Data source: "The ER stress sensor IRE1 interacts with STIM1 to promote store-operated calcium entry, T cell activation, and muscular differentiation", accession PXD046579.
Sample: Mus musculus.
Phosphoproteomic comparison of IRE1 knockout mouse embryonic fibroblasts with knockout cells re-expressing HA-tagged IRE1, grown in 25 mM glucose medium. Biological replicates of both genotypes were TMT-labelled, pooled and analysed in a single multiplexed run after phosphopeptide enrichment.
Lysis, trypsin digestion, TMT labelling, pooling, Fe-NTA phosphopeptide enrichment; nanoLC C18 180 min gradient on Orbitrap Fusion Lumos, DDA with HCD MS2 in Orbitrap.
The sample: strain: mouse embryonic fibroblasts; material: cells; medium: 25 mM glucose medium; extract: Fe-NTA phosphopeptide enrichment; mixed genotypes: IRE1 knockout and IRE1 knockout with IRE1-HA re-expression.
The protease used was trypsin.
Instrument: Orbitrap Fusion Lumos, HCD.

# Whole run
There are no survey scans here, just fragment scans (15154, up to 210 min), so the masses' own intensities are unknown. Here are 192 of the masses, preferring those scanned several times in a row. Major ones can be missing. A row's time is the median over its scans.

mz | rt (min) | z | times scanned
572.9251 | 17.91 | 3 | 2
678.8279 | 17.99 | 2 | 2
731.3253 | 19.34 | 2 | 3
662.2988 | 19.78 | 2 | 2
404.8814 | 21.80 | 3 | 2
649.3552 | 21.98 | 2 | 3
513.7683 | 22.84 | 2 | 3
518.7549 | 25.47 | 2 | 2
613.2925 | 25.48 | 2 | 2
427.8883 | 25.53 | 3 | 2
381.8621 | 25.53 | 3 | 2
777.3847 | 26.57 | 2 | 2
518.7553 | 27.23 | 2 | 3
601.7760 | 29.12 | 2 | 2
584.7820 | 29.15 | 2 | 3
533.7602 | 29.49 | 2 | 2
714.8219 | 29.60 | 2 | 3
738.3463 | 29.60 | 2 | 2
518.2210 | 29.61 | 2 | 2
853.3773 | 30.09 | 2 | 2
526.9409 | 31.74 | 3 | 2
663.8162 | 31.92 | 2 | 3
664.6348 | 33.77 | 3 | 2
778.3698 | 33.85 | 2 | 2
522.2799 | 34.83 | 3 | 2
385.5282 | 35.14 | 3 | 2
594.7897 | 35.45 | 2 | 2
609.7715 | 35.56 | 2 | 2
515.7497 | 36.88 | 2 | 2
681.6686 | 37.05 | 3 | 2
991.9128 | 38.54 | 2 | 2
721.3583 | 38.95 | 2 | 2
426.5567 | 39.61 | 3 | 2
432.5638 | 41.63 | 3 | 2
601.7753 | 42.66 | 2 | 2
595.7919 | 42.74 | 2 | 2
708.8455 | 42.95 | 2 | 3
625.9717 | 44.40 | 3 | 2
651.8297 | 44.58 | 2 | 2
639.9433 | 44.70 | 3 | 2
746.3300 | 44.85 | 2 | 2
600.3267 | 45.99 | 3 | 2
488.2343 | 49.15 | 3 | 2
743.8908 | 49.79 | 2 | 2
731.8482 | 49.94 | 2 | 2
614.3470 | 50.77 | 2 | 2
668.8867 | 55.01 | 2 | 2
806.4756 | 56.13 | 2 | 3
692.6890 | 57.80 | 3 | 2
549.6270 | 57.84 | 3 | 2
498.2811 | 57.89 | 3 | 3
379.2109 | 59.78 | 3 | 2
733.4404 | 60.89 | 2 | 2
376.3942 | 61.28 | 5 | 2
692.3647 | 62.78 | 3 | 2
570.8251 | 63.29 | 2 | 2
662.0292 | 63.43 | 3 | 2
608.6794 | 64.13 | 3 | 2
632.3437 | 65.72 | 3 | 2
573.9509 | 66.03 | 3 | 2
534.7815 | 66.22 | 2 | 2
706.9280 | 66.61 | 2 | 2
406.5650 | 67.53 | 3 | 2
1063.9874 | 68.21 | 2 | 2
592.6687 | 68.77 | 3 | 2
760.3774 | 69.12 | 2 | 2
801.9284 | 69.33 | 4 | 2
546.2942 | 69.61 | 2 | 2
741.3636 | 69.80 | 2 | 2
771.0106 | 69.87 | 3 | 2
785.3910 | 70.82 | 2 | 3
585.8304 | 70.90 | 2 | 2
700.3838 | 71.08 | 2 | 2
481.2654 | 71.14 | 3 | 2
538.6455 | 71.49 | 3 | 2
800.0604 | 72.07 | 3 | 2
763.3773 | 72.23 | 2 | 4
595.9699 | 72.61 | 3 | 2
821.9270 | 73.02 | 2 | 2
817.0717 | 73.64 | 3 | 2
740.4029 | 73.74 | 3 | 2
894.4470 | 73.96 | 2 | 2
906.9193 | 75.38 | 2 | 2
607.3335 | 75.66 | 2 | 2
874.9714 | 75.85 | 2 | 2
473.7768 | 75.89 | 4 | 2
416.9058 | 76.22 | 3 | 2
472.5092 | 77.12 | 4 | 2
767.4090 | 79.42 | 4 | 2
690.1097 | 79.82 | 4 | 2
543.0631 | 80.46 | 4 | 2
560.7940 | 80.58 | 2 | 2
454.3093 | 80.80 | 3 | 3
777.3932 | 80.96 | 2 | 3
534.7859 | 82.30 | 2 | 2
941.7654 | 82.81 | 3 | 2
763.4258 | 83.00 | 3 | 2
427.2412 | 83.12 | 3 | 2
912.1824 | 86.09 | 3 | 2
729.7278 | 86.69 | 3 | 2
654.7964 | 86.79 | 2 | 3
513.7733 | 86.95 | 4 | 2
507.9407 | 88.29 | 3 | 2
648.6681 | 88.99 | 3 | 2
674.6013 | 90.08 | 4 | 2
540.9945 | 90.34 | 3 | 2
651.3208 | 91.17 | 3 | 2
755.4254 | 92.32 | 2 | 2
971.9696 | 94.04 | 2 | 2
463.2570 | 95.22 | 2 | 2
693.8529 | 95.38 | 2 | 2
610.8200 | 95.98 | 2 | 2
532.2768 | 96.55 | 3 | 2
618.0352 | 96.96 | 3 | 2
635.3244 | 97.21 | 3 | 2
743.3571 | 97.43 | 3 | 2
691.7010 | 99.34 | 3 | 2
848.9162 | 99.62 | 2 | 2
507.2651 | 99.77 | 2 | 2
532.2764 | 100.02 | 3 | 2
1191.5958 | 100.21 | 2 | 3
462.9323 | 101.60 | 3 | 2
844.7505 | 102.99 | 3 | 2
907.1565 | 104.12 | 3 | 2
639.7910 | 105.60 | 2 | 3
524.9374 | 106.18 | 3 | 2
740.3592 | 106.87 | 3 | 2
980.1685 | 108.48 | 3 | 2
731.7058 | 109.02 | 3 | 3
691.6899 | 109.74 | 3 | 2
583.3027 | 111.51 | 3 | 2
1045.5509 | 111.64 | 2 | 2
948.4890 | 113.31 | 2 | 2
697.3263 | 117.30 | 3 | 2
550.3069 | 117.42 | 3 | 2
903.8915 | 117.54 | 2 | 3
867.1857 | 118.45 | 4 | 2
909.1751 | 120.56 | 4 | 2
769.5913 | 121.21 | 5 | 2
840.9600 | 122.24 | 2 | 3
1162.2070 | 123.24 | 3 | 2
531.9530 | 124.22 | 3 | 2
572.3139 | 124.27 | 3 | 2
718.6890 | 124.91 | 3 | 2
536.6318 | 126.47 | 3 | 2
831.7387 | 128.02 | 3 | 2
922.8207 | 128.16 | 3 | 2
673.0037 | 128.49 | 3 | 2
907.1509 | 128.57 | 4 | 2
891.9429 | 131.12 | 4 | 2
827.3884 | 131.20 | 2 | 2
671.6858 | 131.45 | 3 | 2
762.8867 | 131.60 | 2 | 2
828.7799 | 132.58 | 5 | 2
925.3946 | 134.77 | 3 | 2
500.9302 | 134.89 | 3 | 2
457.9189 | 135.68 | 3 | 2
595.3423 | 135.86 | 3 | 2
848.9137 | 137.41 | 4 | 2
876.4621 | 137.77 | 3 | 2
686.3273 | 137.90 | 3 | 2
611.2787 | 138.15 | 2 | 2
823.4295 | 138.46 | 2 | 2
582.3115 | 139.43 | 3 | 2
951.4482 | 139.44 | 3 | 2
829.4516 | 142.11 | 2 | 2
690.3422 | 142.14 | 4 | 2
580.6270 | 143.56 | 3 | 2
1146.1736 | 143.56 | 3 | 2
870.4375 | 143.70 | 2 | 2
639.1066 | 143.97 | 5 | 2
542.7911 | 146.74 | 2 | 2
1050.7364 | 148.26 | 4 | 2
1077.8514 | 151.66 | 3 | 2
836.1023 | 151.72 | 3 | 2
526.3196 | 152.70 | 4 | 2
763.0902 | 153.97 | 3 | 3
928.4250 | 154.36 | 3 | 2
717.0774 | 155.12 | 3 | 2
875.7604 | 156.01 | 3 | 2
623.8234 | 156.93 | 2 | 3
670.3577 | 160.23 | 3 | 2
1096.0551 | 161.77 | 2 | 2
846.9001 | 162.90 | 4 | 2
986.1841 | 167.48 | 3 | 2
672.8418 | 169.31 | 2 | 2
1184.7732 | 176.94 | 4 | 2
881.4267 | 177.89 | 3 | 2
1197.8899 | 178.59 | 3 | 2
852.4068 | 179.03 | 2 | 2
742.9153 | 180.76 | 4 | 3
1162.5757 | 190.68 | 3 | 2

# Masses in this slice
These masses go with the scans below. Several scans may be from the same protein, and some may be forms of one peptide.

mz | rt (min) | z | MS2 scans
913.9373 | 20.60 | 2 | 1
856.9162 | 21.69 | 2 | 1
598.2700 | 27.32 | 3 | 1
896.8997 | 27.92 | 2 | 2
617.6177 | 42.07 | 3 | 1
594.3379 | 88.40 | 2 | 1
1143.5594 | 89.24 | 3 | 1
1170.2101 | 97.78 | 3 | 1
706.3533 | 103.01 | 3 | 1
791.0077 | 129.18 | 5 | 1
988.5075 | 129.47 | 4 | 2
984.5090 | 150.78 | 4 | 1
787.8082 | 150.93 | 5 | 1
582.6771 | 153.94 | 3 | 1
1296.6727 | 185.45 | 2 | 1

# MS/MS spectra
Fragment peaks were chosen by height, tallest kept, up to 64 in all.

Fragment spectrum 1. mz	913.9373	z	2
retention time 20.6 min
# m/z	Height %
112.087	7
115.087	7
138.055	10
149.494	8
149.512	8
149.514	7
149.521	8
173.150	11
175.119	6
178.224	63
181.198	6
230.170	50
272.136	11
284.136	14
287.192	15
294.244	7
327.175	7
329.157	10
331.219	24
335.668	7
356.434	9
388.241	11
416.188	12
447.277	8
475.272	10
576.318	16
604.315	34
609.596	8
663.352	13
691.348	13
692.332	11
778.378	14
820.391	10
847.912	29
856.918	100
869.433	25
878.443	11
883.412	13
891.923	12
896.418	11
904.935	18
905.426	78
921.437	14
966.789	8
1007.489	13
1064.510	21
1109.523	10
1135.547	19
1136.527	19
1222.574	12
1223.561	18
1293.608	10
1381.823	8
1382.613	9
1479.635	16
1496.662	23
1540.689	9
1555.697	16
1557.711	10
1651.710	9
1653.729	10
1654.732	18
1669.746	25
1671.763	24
Peak annotations:
112.087 R-17 immonium
230.170 intact tag
272.136 y2-17
329.157 y3-17
331.219 b1
388.241 b2
416.188 y4-17
447.277 a3
475.272 b3
576.318 a4
604.315 b4
663.352 a5
691.348 b5
692.332 y7
778.378 b6
820.391 y9
847.912 b16^2
904.935 precursor-18^2
905.426 precursor-17^2
921.437 y10
1007.489 b8
1064.510 b9
1135.547 b10
1136.527 y12
1222.574 b11
1223.561 y13
1293.608 b12
1479.635 y16-17
1496.662 y16
Peptide: (tmt)-TGSESSQTGASATSGRN
Confidence: 99%
Source protein: Eukaryotic translation initiation factor 4B (Eif4b, Q8BGD9)

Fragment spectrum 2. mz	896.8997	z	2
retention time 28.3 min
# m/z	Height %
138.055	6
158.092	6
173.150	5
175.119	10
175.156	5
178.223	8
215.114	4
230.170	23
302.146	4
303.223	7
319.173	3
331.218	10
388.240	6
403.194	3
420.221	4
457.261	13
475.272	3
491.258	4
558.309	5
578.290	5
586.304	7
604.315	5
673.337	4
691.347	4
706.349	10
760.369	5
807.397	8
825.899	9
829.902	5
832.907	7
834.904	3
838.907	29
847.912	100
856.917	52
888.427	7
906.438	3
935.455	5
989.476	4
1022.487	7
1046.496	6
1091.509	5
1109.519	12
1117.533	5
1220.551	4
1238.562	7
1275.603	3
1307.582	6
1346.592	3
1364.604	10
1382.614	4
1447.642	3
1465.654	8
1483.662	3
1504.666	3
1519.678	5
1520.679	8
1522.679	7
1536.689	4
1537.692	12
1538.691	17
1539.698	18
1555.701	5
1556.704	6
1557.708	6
Peak annotations:
158.092 y1-17
175.119 y1
215.114 y2-17
230.170 intact tag
302.146 y3-17
303.223 a1
319.173 y3
331.218 b1
388.240 b2
403.194 y4-17
420.221 y4
457.261 b3-98
491.258 y5
578.290 y6
586.304 b4-98
673.337 b5-98
706.349 y8
760.369 b6-98
807.397 y9
847.912 precursor-98^2
888.427 b7-98
935.455 y10
989.476 b8-98
1022.487 y11
1046.496 b9-98
1091.509 y12-18
1109.519 y12
1117.533 b10-98
1220.551 y13-18
1238.562 y13
1275.603 b12-98
1307.582 y14-98
1364.604 y15-98
Peptide: (tmt)-TGS(ph)ESSQTGASATSGR
Confidence: 55%
Other candidates: (tmt)-TGSESS(ph)QTGASATSGR [25%]; (tmt)-TGSES(ph)SQTGASATSGR [20%]
Positional isomers that this scan does not fully resolve.
Source protein: Eukaryotic translation initiation factor 4B (Eif4b, Q8BGD9)

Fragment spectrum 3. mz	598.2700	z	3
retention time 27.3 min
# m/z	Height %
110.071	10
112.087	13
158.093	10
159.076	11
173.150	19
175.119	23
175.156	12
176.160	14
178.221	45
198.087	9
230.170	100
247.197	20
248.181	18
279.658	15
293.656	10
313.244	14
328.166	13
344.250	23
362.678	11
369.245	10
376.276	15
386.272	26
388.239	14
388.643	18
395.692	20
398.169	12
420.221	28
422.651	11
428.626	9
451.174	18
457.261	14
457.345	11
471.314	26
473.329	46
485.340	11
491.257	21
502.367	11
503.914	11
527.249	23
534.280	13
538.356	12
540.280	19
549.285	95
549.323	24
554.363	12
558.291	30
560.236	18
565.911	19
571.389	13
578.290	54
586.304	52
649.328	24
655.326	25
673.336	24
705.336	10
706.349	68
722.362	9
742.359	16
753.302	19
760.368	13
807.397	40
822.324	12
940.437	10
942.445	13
Peak annotations:
112.087 R-17 immonium
158.093 y1-17
175.119 y1
230.170 intact tag
388.239 b2
395.692 y9-17^2
420.221 y4
457.261 b3-98
491.257 y5
527.249 a3
578.290 y6
586.304 b4-98
649.328 y7
673.336 b5-98
706.349 y8
753.302 b5-18
760.368 b6-98
807.397 y9
Peptide: (tmt)-TGS(ph)ESSQTGASATSGR
Confidence: 95%
Source protein: Eukaryotic translation initiation factor 4B (Eif4b, Q8BGD9)

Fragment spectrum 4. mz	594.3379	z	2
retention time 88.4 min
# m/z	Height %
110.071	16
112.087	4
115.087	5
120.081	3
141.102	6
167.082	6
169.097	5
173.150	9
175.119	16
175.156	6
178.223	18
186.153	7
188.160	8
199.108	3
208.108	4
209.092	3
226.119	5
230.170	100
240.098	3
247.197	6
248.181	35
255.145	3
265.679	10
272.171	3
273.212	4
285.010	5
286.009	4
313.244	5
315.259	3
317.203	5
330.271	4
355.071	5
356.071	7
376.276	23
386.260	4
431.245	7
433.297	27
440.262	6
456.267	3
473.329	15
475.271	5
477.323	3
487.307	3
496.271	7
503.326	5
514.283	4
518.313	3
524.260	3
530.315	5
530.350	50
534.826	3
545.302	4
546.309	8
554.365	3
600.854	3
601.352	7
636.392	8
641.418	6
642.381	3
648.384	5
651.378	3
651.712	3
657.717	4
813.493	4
Peak annotations: no assignments
Peptide: none found

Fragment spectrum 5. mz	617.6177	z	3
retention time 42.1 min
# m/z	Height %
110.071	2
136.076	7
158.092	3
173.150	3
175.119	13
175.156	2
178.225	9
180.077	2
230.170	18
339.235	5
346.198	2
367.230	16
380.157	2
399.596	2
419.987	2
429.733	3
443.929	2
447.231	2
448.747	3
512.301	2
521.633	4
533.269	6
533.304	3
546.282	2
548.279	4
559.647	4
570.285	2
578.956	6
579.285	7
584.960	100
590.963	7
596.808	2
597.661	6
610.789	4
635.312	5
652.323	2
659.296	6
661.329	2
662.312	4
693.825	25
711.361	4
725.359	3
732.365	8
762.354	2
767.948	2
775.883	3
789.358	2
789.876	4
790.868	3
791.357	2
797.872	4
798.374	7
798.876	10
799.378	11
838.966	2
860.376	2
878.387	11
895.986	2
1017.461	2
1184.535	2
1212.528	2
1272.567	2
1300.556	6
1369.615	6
Peak annotations:
110.071 H immonium
158.092 y1-17
175.119 y1
230.170 intact tag
339.235 a1
367.230 b1
533.269 y4
533.304 b3-98
546.282 b7-98^2
584.960 precursor-98^3
610.789 y9^2
661.329 b9-98^2
662.312 y5
693.825 y11-98^2
725.359 b10-98^2
789.876 b11-98^2
791.357 y6
860.376 y7-18
878.387 y7
1017.461 y8-17
Peptide: (tmt)-HPS(ph)WRSEETQER
Confidence: 99%
Source protein: Eukaryotic translation initiation factor 4B (Eif4b, Q8BGD9)

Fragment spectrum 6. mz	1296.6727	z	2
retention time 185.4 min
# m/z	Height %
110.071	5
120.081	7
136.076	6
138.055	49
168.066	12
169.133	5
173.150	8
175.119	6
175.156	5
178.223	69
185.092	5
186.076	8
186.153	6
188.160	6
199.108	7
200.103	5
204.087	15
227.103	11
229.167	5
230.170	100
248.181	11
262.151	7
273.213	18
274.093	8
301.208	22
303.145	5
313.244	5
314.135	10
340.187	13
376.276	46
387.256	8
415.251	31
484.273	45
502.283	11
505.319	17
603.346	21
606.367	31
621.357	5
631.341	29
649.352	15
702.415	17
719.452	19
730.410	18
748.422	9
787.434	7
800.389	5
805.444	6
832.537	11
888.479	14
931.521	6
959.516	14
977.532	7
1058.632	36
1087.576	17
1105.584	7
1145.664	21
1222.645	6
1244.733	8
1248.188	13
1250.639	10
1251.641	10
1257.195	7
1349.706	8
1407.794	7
Peak annotations:
120.081 F immonium
136.076 Y immonium
185.092 internal-SP
199.108 internal-PE-28
200.103 internal-AQ
227.103 internal-PE
230.170 intact tag
273.213 a1
301.208 b1
314.135 internal-SPE
340.187 internal-PEL
376.276 y1
387.256 a2
415.251 b2
484.273 b3-18
502.283 b3
505.319 y2
606.367 y3
621.357 a4
631.341 b4-18
649.352 b4
719.452 y4
730.410 b5-18
748.422 b5
787.434 b6-18
805.444 b6
832.537 y5
888.479 b7-98
959.516 b8-98
1058.632 y7
1087.576 b9-98
1145.664 y8
1244.733 y9
1250.639 b10-98
1251.641 b10-98 13C
1349.706 b11-98
1407.794 y10
Peptide: (tmt)-ANSFVGT(ph)AQYVSPELLTEK(tmt)
Confidence: 98%
Source protein: 3-phosphoinositide-dependent protein kinase 1 (Pdpk1, Q9Z2A0)

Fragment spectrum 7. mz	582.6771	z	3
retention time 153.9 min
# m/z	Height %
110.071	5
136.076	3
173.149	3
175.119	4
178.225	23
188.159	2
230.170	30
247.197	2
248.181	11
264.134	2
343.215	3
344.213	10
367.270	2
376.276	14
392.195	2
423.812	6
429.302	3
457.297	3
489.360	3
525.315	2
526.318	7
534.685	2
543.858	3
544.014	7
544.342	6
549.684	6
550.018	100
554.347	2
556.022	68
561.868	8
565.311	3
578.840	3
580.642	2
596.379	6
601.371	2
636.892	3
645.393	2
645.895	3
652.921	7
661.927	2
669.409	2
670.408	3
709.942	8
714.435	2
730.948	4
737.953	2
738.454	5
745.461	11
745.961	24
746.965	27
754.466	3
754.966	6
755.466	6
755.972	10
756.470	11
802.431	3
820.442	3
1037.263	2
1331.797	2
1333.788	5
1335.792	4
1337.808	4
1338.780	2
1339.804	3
Peak annotations:
230.170 intact tag
344.213 b1
367.270 y2^2
376.276 y1
423.812 y3^2
429.302 a2
457.297 b2
526.318 b3-98
550.018 precursor-98^3
561.868 y5^2
596.379 y6-98^2
636.892 b7-98^2
652.921 y7-98^2
802.431 b5-98
Peptide: (tmt)-NLS(ph)FEIK(tmt)K(tmt)
Confidence: 99%
Source protein: Tyrosine-protein phosphatase non-receptor type 12 (Ptpn12, P35831)

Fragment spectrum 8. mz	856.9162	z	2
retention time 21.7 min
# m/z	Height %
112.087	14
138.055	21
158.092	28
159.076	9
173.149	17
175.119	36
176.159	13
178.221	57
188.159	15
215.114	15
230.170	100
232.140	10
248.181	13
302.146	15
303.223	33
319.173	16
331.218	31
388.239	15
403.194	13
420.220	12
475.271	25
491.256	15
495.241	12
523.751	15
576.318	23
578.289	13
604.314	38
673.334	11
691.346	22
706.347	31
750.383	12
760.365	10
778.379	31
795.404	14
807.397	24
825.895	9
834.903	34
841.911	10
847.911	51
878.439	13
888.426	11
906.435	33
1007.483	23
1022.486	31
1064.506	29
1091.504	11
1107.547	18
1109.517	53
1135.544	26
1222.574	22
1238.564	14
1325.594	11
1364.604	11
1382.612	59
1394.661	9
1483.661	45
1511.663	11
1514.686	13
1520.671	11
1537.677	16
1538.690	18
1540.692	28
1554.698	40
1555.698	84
Against scan 3, the neutral mass is about 79.97 Da lighter. Recurring here: scan 3's b2, y1, y4, y5, y6, y8 and y9.
Peak annotations:
112.087 R-17 immonium
158.092 y1-17
159.076 internal-TG
175.119 y1
215.114 y2-17
230.170 intact tag
232.140 y2
302.146 y3-17
303.223 a1
319.173 y3
331.218 b1
388.239 b2
403.194 y4-17
420.220 y4
475.271 b3
491.256 y5
576.318 a4
578.289 y6
604.314 b4
673.334 b5-18
691.346 b5
706.347 y8
750.383 a6
760.365 b6-18
778.379 b6
807.397 y9
847.911 precursor-18^2
878.439 a7
888.426 b7-18
906.435 b7
1007.483 b8
1022.486 y11
1064.506 b9
1091.504 y12-18
1107.547 a10
1109.517 y12
1135.544 b10
1222.574 b11
1238.564 y13
1325.594 y14
1364.604 y15-18
1382.612 y15
1394.661 b13
Peptide: (tmt)-TGSESSQTGASATSGR
Confidence: 99%
Source protein: Eukaryotic translation initiation factor 4B (Eif4b, Q8BGD9)

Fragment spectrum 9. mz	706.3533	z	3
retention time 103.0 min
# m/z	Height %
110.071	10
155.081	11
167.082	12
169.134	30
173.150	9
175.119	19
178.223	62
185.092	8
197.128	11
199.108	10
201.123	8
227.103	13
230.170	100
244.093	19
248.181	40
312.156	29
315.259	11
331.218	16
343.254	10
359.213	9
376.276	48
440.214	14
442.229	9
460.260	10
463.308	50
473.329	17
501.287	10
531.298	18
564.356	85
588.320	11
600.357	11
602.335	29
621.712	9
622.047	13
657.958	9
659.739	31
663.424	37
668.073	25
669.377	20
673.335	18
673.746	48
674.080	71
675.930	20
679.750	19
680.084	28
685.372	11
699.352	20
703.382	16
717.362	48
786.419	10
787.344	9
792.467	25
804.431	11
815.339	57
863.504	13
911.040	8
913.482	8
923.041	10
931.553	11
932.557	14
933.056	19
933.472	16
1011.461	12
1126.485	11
Peak annotations:
230.170 intact tag
312.156 internal-PVD
331.218 b1
376.276 y1
440.214 internal-PVDQ
463.308 y2
501.287 b3-98
564.356 y3
588.320 b4-98
663.424 y4
717.362 b5-98
787.344 a5
792.467 y5
815.339 b5
863.504 y6
913.482 b7-98
1011.461 b7
1126.485 b8
Peptide: (tmt)-TTS(ph)SEPVDQAEVTSK(tmt)
Confidence: 45%
Other candidates: (tmt)-TTSS(ph)EPVDQAEVTSK(tmt) [30%]; (tmt)-TT(ph)SSEPVDQAEVTSK(tmt) [25%]
Positional isomers that this scan does not fully resolve.
Source protein: Pre-mRNA-splicing regulator WTAP (Wtap, Q9ER69)

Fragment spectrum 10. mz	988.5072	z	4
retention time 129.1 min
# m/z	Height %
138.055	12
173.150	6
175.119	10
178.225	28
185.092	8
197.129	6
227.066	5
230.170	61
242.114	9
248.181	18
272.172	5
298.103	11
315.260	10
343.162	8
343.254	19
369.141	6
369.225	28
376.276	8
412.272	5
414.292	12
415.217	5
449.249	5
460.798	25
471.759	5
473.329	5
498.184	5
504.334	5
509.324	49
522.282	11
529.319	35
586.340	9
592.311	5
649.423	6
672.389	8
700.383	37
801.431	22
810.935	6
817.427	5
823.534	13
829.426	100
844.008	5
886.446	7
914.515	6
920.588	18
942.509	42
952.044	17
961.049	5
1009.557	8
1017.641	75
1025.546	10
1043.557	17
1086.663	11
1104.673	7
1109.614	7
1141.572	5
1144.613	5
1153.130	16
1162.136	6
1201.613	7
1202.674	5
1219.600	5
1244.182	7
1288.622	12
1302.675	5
Peak annotations:
175.119 y1
230.170 intact tag
272.172 y2
315.260 a1
343.254 b1
369.225 y3
412.272 y5^2
414.292 b2
460.798 y6^2
509.324 y7^2
529.319 b3
586.340 b4
649.423 internal-PPPK(tmt)
672.389 a5
700.383 b5
801.431 a6
823.534 y5
829.426 b6
844.008 y11-98^2
914.515 a7
920.588 y6
942.509 b7
952.044 y13-98^2
1009.557 y14-98^2
1017.641 y7
1025.546 b8-18
1043.557 b8
1086.663 y8-98
1109.614 y16-98^2
1141.572 y27^3
1144.613 b9
1153.130 y17-98^2
1202.674 y18-98^2
1302.675 b11
Peptide: (tmt)-IADGNEITTGTM(ox)VSSIDSEK(tmt)QDS(ph)PPPK(tmt)PPR
Confidence: 90%
Other candidates: (tmt)-IADGNEITTGTM(ox)VSSIDS(ph)EK(tmt)QDSPPPK(tmt)PPR [10%]
Positional isomers that this scan does not fully resolve.
Source protein: Tyrosine-protein phosphatase non-receptor type 12 (Ptpn12, P35831)

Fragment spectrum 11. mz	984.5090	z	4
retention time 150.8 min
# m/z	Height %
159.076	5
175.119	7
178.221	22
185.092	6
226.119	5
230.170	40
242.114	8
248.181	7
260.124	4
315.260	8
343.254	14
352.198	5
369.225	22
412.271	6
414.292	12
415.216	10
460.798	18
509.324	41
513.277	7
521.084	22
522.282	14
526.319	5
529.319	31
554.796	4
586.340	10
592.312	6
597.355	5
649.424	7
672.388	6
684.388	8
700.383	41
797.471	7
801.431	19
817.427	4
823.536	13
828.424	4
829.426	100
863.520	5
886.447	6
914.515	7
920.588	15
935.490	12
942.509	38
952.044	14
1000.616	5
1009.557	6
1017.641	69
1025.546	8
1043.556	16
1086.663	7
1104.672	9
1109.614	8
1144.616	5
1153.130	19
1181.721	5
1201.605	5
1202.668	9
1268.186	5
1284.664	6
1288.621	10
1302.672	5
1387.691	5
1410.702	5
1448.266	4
Against scan 10, the neutral mass is about 15.99 Da lighter. Recurring here: that scan's y1, y3, y5, y5^2, y6, y6^2, y7 and y7^2.
Peak annotations:
159.076 internal-TG
175.119 y1
185.092 internal-SP
230.170 intact tag
242.114 internal-TTG-18
260.124 internal-TTG
315.260 a1
343.254 b1
352.198 y3-17
369.225 y3
412.271 y5^2
414.292 b2
460.798 y6^2
509.324 y7^2
529.319 b3
586.340 b4
649.424 internal-PPPK(tmt)
672.388 a5
700.383 b5
801.431 a6
823.536 y5
829.426 b6
914.515 a7
920.588 y6
942.509 b7
952.044 y13-98^2
1000.616 y7-17
1009.557 y14-98^2
1017.641 y7
1025.546 b8-18
1043.556 b8
1086.663 y8-18
1104.672 y8
1109.614 y16-98^2
1144.616 b9
1153.130 y17-98^2
1202.668 y9-17
1268.186 y19-98^2
1284.664 b11-18
1302.672 b11
1387.691 y21-17^2
1410.702 b23-98^2
1448.266 y23-98^2
Peptide: (tmt)-IADGNEITTGTMVSSIDS(ph)EK(tmt)QDSPPPK(tmt)PPR
Confidence: 50%
Other candidates: (tmt)-IADGNEITTGTMVSSIDSEK(tmt)QDS(ph)PPPK(tmt)PPR [45%]
Positional isomers that this scan does not fully resolve.
Source protein: Tyrosine-protein phosphatase non-receptor type 12 (Ptpn12, P35831)

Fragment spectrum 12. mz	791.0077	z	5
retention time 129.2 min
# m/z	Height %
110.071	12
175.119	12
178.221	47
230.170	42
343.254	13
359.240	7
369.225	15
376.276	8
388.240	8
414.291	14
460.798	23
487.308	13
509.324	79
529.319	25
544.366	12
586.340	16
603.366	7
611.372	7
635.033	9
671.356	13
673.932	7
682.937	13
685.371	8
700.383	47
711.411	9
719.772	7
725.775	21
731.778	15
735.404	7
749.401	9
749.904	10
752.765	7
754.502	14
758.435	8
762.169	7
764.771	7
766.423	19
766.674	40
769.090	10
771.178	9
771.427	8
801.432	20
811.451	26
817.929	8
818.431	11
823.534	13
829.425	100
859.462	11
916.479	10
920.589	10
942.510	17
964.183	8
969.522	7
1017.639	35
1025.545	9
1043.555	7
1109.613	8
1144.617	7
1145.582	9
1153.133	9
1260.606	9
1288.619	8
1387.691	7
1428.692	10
The same neutral mass as scan 10, at another charge and at about the same time. The peaks in common include that scan's b8, y1, y3, y5, y6, y6^2, y7 and y7^2.
Peak annotations:
175.119 y1
230.170 intact tag
343.254 b1
369.225 y3
414.291 b2
460.798 y6^2
487.308 internal-EK(tmt)
509.324 y7^2
529.319 b3
586.340 b4
700.383 b5
801.432 a6
823.534 y5
829.425 b6
920.589 y6
942.510 b7
1017.639 y7
1025.545 b8-18
1043.555 b8
1109.613 y16-98^2
1153.133 y17-98^2
Peptide: (tmt)-IADGNEITTGTM(ox)VSSIDSEK(tmt)QDS(ph)PPPK(tmt)PPR
Confidence: 60%
Other candidates: (tmt)-IADGNEITTGTM(ox)VSSIDS(ph)EK(tmt)QDSPPPK(tmt)PPR [20%]; (tmt)-IADGNEITTGTM(ox)VSS(ph)IDSEK(tmt)QDSPPPK(tmt)PPR [15%]
Positional isomers that this scan does not fully resolve.
Source protein: Tyrosine-protein phosphatase non-receptor type 12 (Ptpn12, P35831)

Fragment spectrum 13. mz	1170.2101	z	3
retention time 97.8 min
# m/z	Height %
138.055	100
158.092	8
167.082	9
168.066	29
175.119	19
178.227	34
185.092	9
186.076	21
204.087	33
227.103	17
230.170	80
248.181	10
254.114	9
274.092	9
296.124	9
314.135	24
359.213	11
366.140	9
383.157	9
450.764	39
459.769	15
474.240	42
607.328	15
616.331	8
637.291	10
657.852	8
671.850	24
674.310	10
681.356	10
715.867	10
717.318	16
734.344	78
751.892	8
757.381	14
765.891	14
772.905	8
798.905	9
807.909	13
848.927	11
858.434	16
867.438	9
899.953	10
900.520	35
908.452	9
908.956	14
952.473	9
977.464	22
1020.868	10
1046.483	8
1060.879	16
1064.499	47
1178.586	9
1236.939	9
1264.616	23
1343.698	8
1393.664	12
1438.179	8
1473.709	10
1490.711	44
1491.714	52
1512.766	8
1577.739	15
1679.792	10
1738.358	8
Peak annotations:
158.092 y1-17
175.119 y1
230.170 intact tag
296.124 internal-PSE-18
314.135 internal-PSE
359.213 b1
450.764 b4-98^2
474.240 b2
607.328 b7-98^2
637.291 y7
671.850 b8-98^2
717.318 y8-17
734.344 y8
765.891 b10-98^2
900.520 b4-98
977.464 y11
1046.483 y12-18
1064.499 y12
1264.616 y14
1393.664 y15
1490.711 y16
1491.714 y16 13C
1577.739 y17
Peptide: (tmt)-EDK(tmt)S(ph)PSEESTTTTSPESISGSVPSSGSSGR
Confidence: 85%
Other candidates: (tmt)-EDK(tmt)SPS(ph)EESTTTTSPESISGSVPSSGSSGR [10%]
Positional isomers that this scan does not fully resolve.
Source protein: UV excision repair protein RAD23 homolog A (Rad23a, P54726)

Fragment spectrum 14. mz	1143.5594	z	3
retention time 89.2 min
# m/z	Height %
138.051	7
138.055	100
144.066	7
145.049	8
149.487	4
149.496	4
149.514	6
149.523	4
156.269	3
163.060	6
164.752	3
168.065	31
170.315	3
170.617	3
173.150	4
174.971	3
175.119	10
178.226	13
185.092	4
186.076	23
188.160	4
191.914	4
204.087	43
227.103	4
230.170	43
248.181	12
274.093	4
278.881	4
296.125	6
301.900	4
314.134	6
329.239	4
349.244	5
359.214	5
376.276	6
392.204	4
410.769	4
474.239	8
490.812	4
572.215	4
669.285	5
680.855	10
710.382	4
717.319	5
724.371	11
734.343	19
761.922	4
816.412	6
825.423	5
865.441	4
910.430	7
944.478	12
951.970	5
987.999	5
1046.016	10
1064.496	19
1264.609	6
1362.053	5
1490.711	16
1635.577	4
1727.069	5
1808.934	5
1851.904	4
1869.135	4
Relative to scan 13, this peptide measures about 79.95 Da lighter. Recurring here: scan 13's b1, b2, y1, y8, y12, y14 and y16.
Peak annotations:
175.119 y1
230.170 intact tag
296.125 internal-PSE-18
314.134 internal-PSE
359.214 b1
474.239 b2
680.855 b8^2
717.319 y8-17
724.371 b9^2
734.343 y8
816.412 b11-18^2
825.423 b11^2
1064.496 y12
1264.609 y14
1490.711 y16
Peptide: (tmt)-EDK(tmt)SPSEESTTTTSPESISGSVPSSGSSGR
Confidence: 90%
Source protein: UV excision repair protein RAD23 homolog A (Rad23a, P54726)

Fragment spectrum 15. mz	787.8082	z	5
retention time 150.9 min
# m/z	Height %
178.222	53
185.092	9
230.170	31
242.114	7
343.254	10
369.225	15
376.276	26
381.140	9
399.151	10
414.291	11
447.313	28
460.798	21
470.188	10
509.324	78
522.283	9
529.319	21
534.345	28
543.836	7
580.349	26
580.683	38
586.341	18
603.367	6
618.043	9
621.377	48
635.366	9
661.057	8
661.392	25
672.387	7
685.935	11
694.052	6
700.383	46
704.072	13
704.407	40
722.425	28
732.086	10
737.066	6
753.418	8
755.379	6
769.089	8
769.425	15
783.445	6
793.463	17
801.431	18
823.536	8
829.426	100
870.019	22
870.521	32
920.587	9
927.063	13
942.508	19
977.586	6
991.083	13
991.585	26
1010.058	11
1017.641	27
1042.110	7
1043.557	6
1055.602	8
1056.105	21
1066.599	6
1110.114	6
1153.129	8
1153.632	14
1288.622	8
Relative to scan 10, the neutral mass is about 16.00 Da lighter. Recurring here: scan 10's b7, b8, y3, y5, y6, y6^2, y7 and y7^2.
Peak annotations:
230.170 intact tag
343.254 b1
369.225 y3
414.291 b2
460.798 y6^2
509.324 y7^2
529.319 b3
543.836 y8-98^2
586.341 b4
672.387 a5
700.383 b5
801.431 a6
823.536 y5
829.426 b6
920.587 y6
942.508 b7
1017.641 y7
1043.557 b8
1153.129 y17-98^2
1153.632 y17-98^2 13C
Peptide: (tmt)-IADGNEITTGTMVSSIDSEK(tmt)QDS(ph)PPPK(tmt)PPR
Confidence: 80%
Source protein: Tyrosine-protein phosphatase non-receptor type 12 (Ptpn12, P35831), if the peptide is right

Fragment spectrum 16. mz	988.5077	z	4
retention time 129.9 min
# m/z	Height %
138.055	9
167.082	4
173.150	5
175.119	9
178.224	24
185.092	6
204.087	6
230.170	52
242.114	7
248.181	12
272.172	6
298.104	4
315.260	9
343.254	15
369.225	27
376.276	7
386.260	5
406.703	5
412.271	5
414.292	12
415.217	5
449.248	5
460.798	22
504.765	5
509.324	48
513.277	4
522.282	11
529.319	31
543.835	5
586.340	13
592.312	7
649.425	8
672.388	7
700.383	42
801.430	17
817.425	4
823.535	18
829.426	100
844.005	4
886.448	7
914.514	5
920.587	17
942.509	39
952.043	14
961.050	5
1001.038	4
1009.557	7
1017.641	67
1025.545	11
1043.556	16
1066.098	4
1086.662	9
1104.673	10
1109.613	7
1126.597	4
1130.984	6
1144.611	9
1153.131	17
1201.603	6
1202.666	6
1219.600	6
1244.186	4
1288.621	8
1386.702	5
The same precursor as scan 10. Recurring here: that scan's y2, y3, y5, y5^2, y6, y6^2, y7 and y7^2.
Peak annotations:
175.119 y1
230.170 intact tag
272.172 y2
315.260 a1
343.254 b1
369.225 y3
412.271 y5^2
414.292 b2
460.798 y6^2
509.324 y7^2
529.319 b3
543.835 y8-98^2
586.340 b4
649.425 internal-PPPK(tmt)
672.388 a5
700.383 b5
801.430 a6
823.535 y5
829.426 b6
844.005 y11-98^2
914.514 a7
920.587 y6
942.509 b7
952.043 y13-98^2
1001.038 y13^2
1009.557 y14-98^2
1017.641 y7
1025.545 b8-18
1043.556 b8
1066.098 y15-98^2
1086.662 y8-98
1109.613 y16-98^2
1126.597 b9-18
1144.611 b9
1153.131 y17-98^2
1202.666 y18-98^2
Peptide: (tmt)-IADGNEITTGTM(ox)VSSIDSEK(tmt)QDS(ph)PPPK(tmt)PPR
Confidence: 98%
Source protein: Tyrosine-protein phosphatase non-receptor type 12 (Ptpn12, P35831)

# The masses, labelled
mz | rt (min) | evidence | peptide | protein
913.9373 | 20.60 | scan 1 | (tmt)-TGSESSQTGASATSGRN | Eif4b
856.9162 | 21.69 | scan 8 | (tmt)-TGSESSQTGASATSGR | Eif4b
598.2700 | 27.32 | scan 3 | (tmt)-TGS(ph)ESSQTGASATSGR | Eif4b
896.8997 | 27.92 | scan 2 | (tmt)-TGS(ph)ESSQTGASATSGR (site uncertain) | Eif4b
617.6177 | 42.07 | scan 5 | (tmt)-HPS(ph)WRSEETQER | Eif4b
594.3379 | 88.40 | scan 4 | unknown | -
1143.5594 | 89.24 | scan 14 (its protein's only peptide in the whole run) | (tmt)-EDK(tmt)SPSEESTTTTSPESISGSVPSSGSSGR | Rad23a (rests on one peptide)
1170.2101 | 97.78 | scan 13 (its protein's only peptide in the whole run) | (tmt)-EDK(tmt)S(ph)PSEESTTTTSPESISGSVPSSGSSGR (site uncertain) | Rad23a (rests on one peptide)
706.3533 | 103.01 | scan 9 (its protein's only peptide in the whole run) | (tmt)-TTS(ph)SEPVDQAEVTSK(tmt) (site uncertain) | Wtap (rests on one peptide)
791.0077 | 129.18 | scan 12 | (tmt)-IADGNEITTGTM(ox)VSSIDSEK(tmt)QDS(ph)PPPK(tmt)PPR (site uncertain) | Ptpn12
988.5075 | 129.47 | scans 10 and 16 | (tmt)-IADGNEITTGTM(ox)VSSIDSEK(tmt)QDS(ph)PPPK(tmt)PPR | Ptpn12
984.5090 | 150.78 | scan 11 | (tmt)-IADGNEITTGTMVSSIDS(ph)EK(tmt)QDSPPPK(tmt)PPR (site uncertain) | Ptpn12
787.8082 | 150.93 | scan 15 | (tmt)-IADGNEITTGTMVSSIDSEK(tmt)QDS(ph)PPPK(tmt)PPR (uncertain) | Ptpn12, if the peptide is right
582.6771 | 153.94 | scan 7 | (tmt)-NLS(ph)FEIK(tmt)K(tmt) | Ptpn12
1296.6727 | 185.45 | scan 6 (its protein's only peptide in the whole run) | (tmt)-ANSFVGT(ph)AQYVSPELLTEK(tmt) | Pdpk1 (rests on one peptide)

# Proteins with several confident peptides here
- Scans 1, 2, 3, 5 and 8: 3 peptides of Eukaryotic translation initiation factor 4B (Eif4b, Q8BGD9). These scans cover residues 404-415 and 420-436 of its 611 residues.
- Scans 7, 10, 11, 12 and 16: 2 peptides of Tyrosine-protein phosphatase non-receptor type 12 (Ptpn12, P35831). These scans cover residues 309-338 and 432-439 of its 775 residues. Scan 15 may belong here too.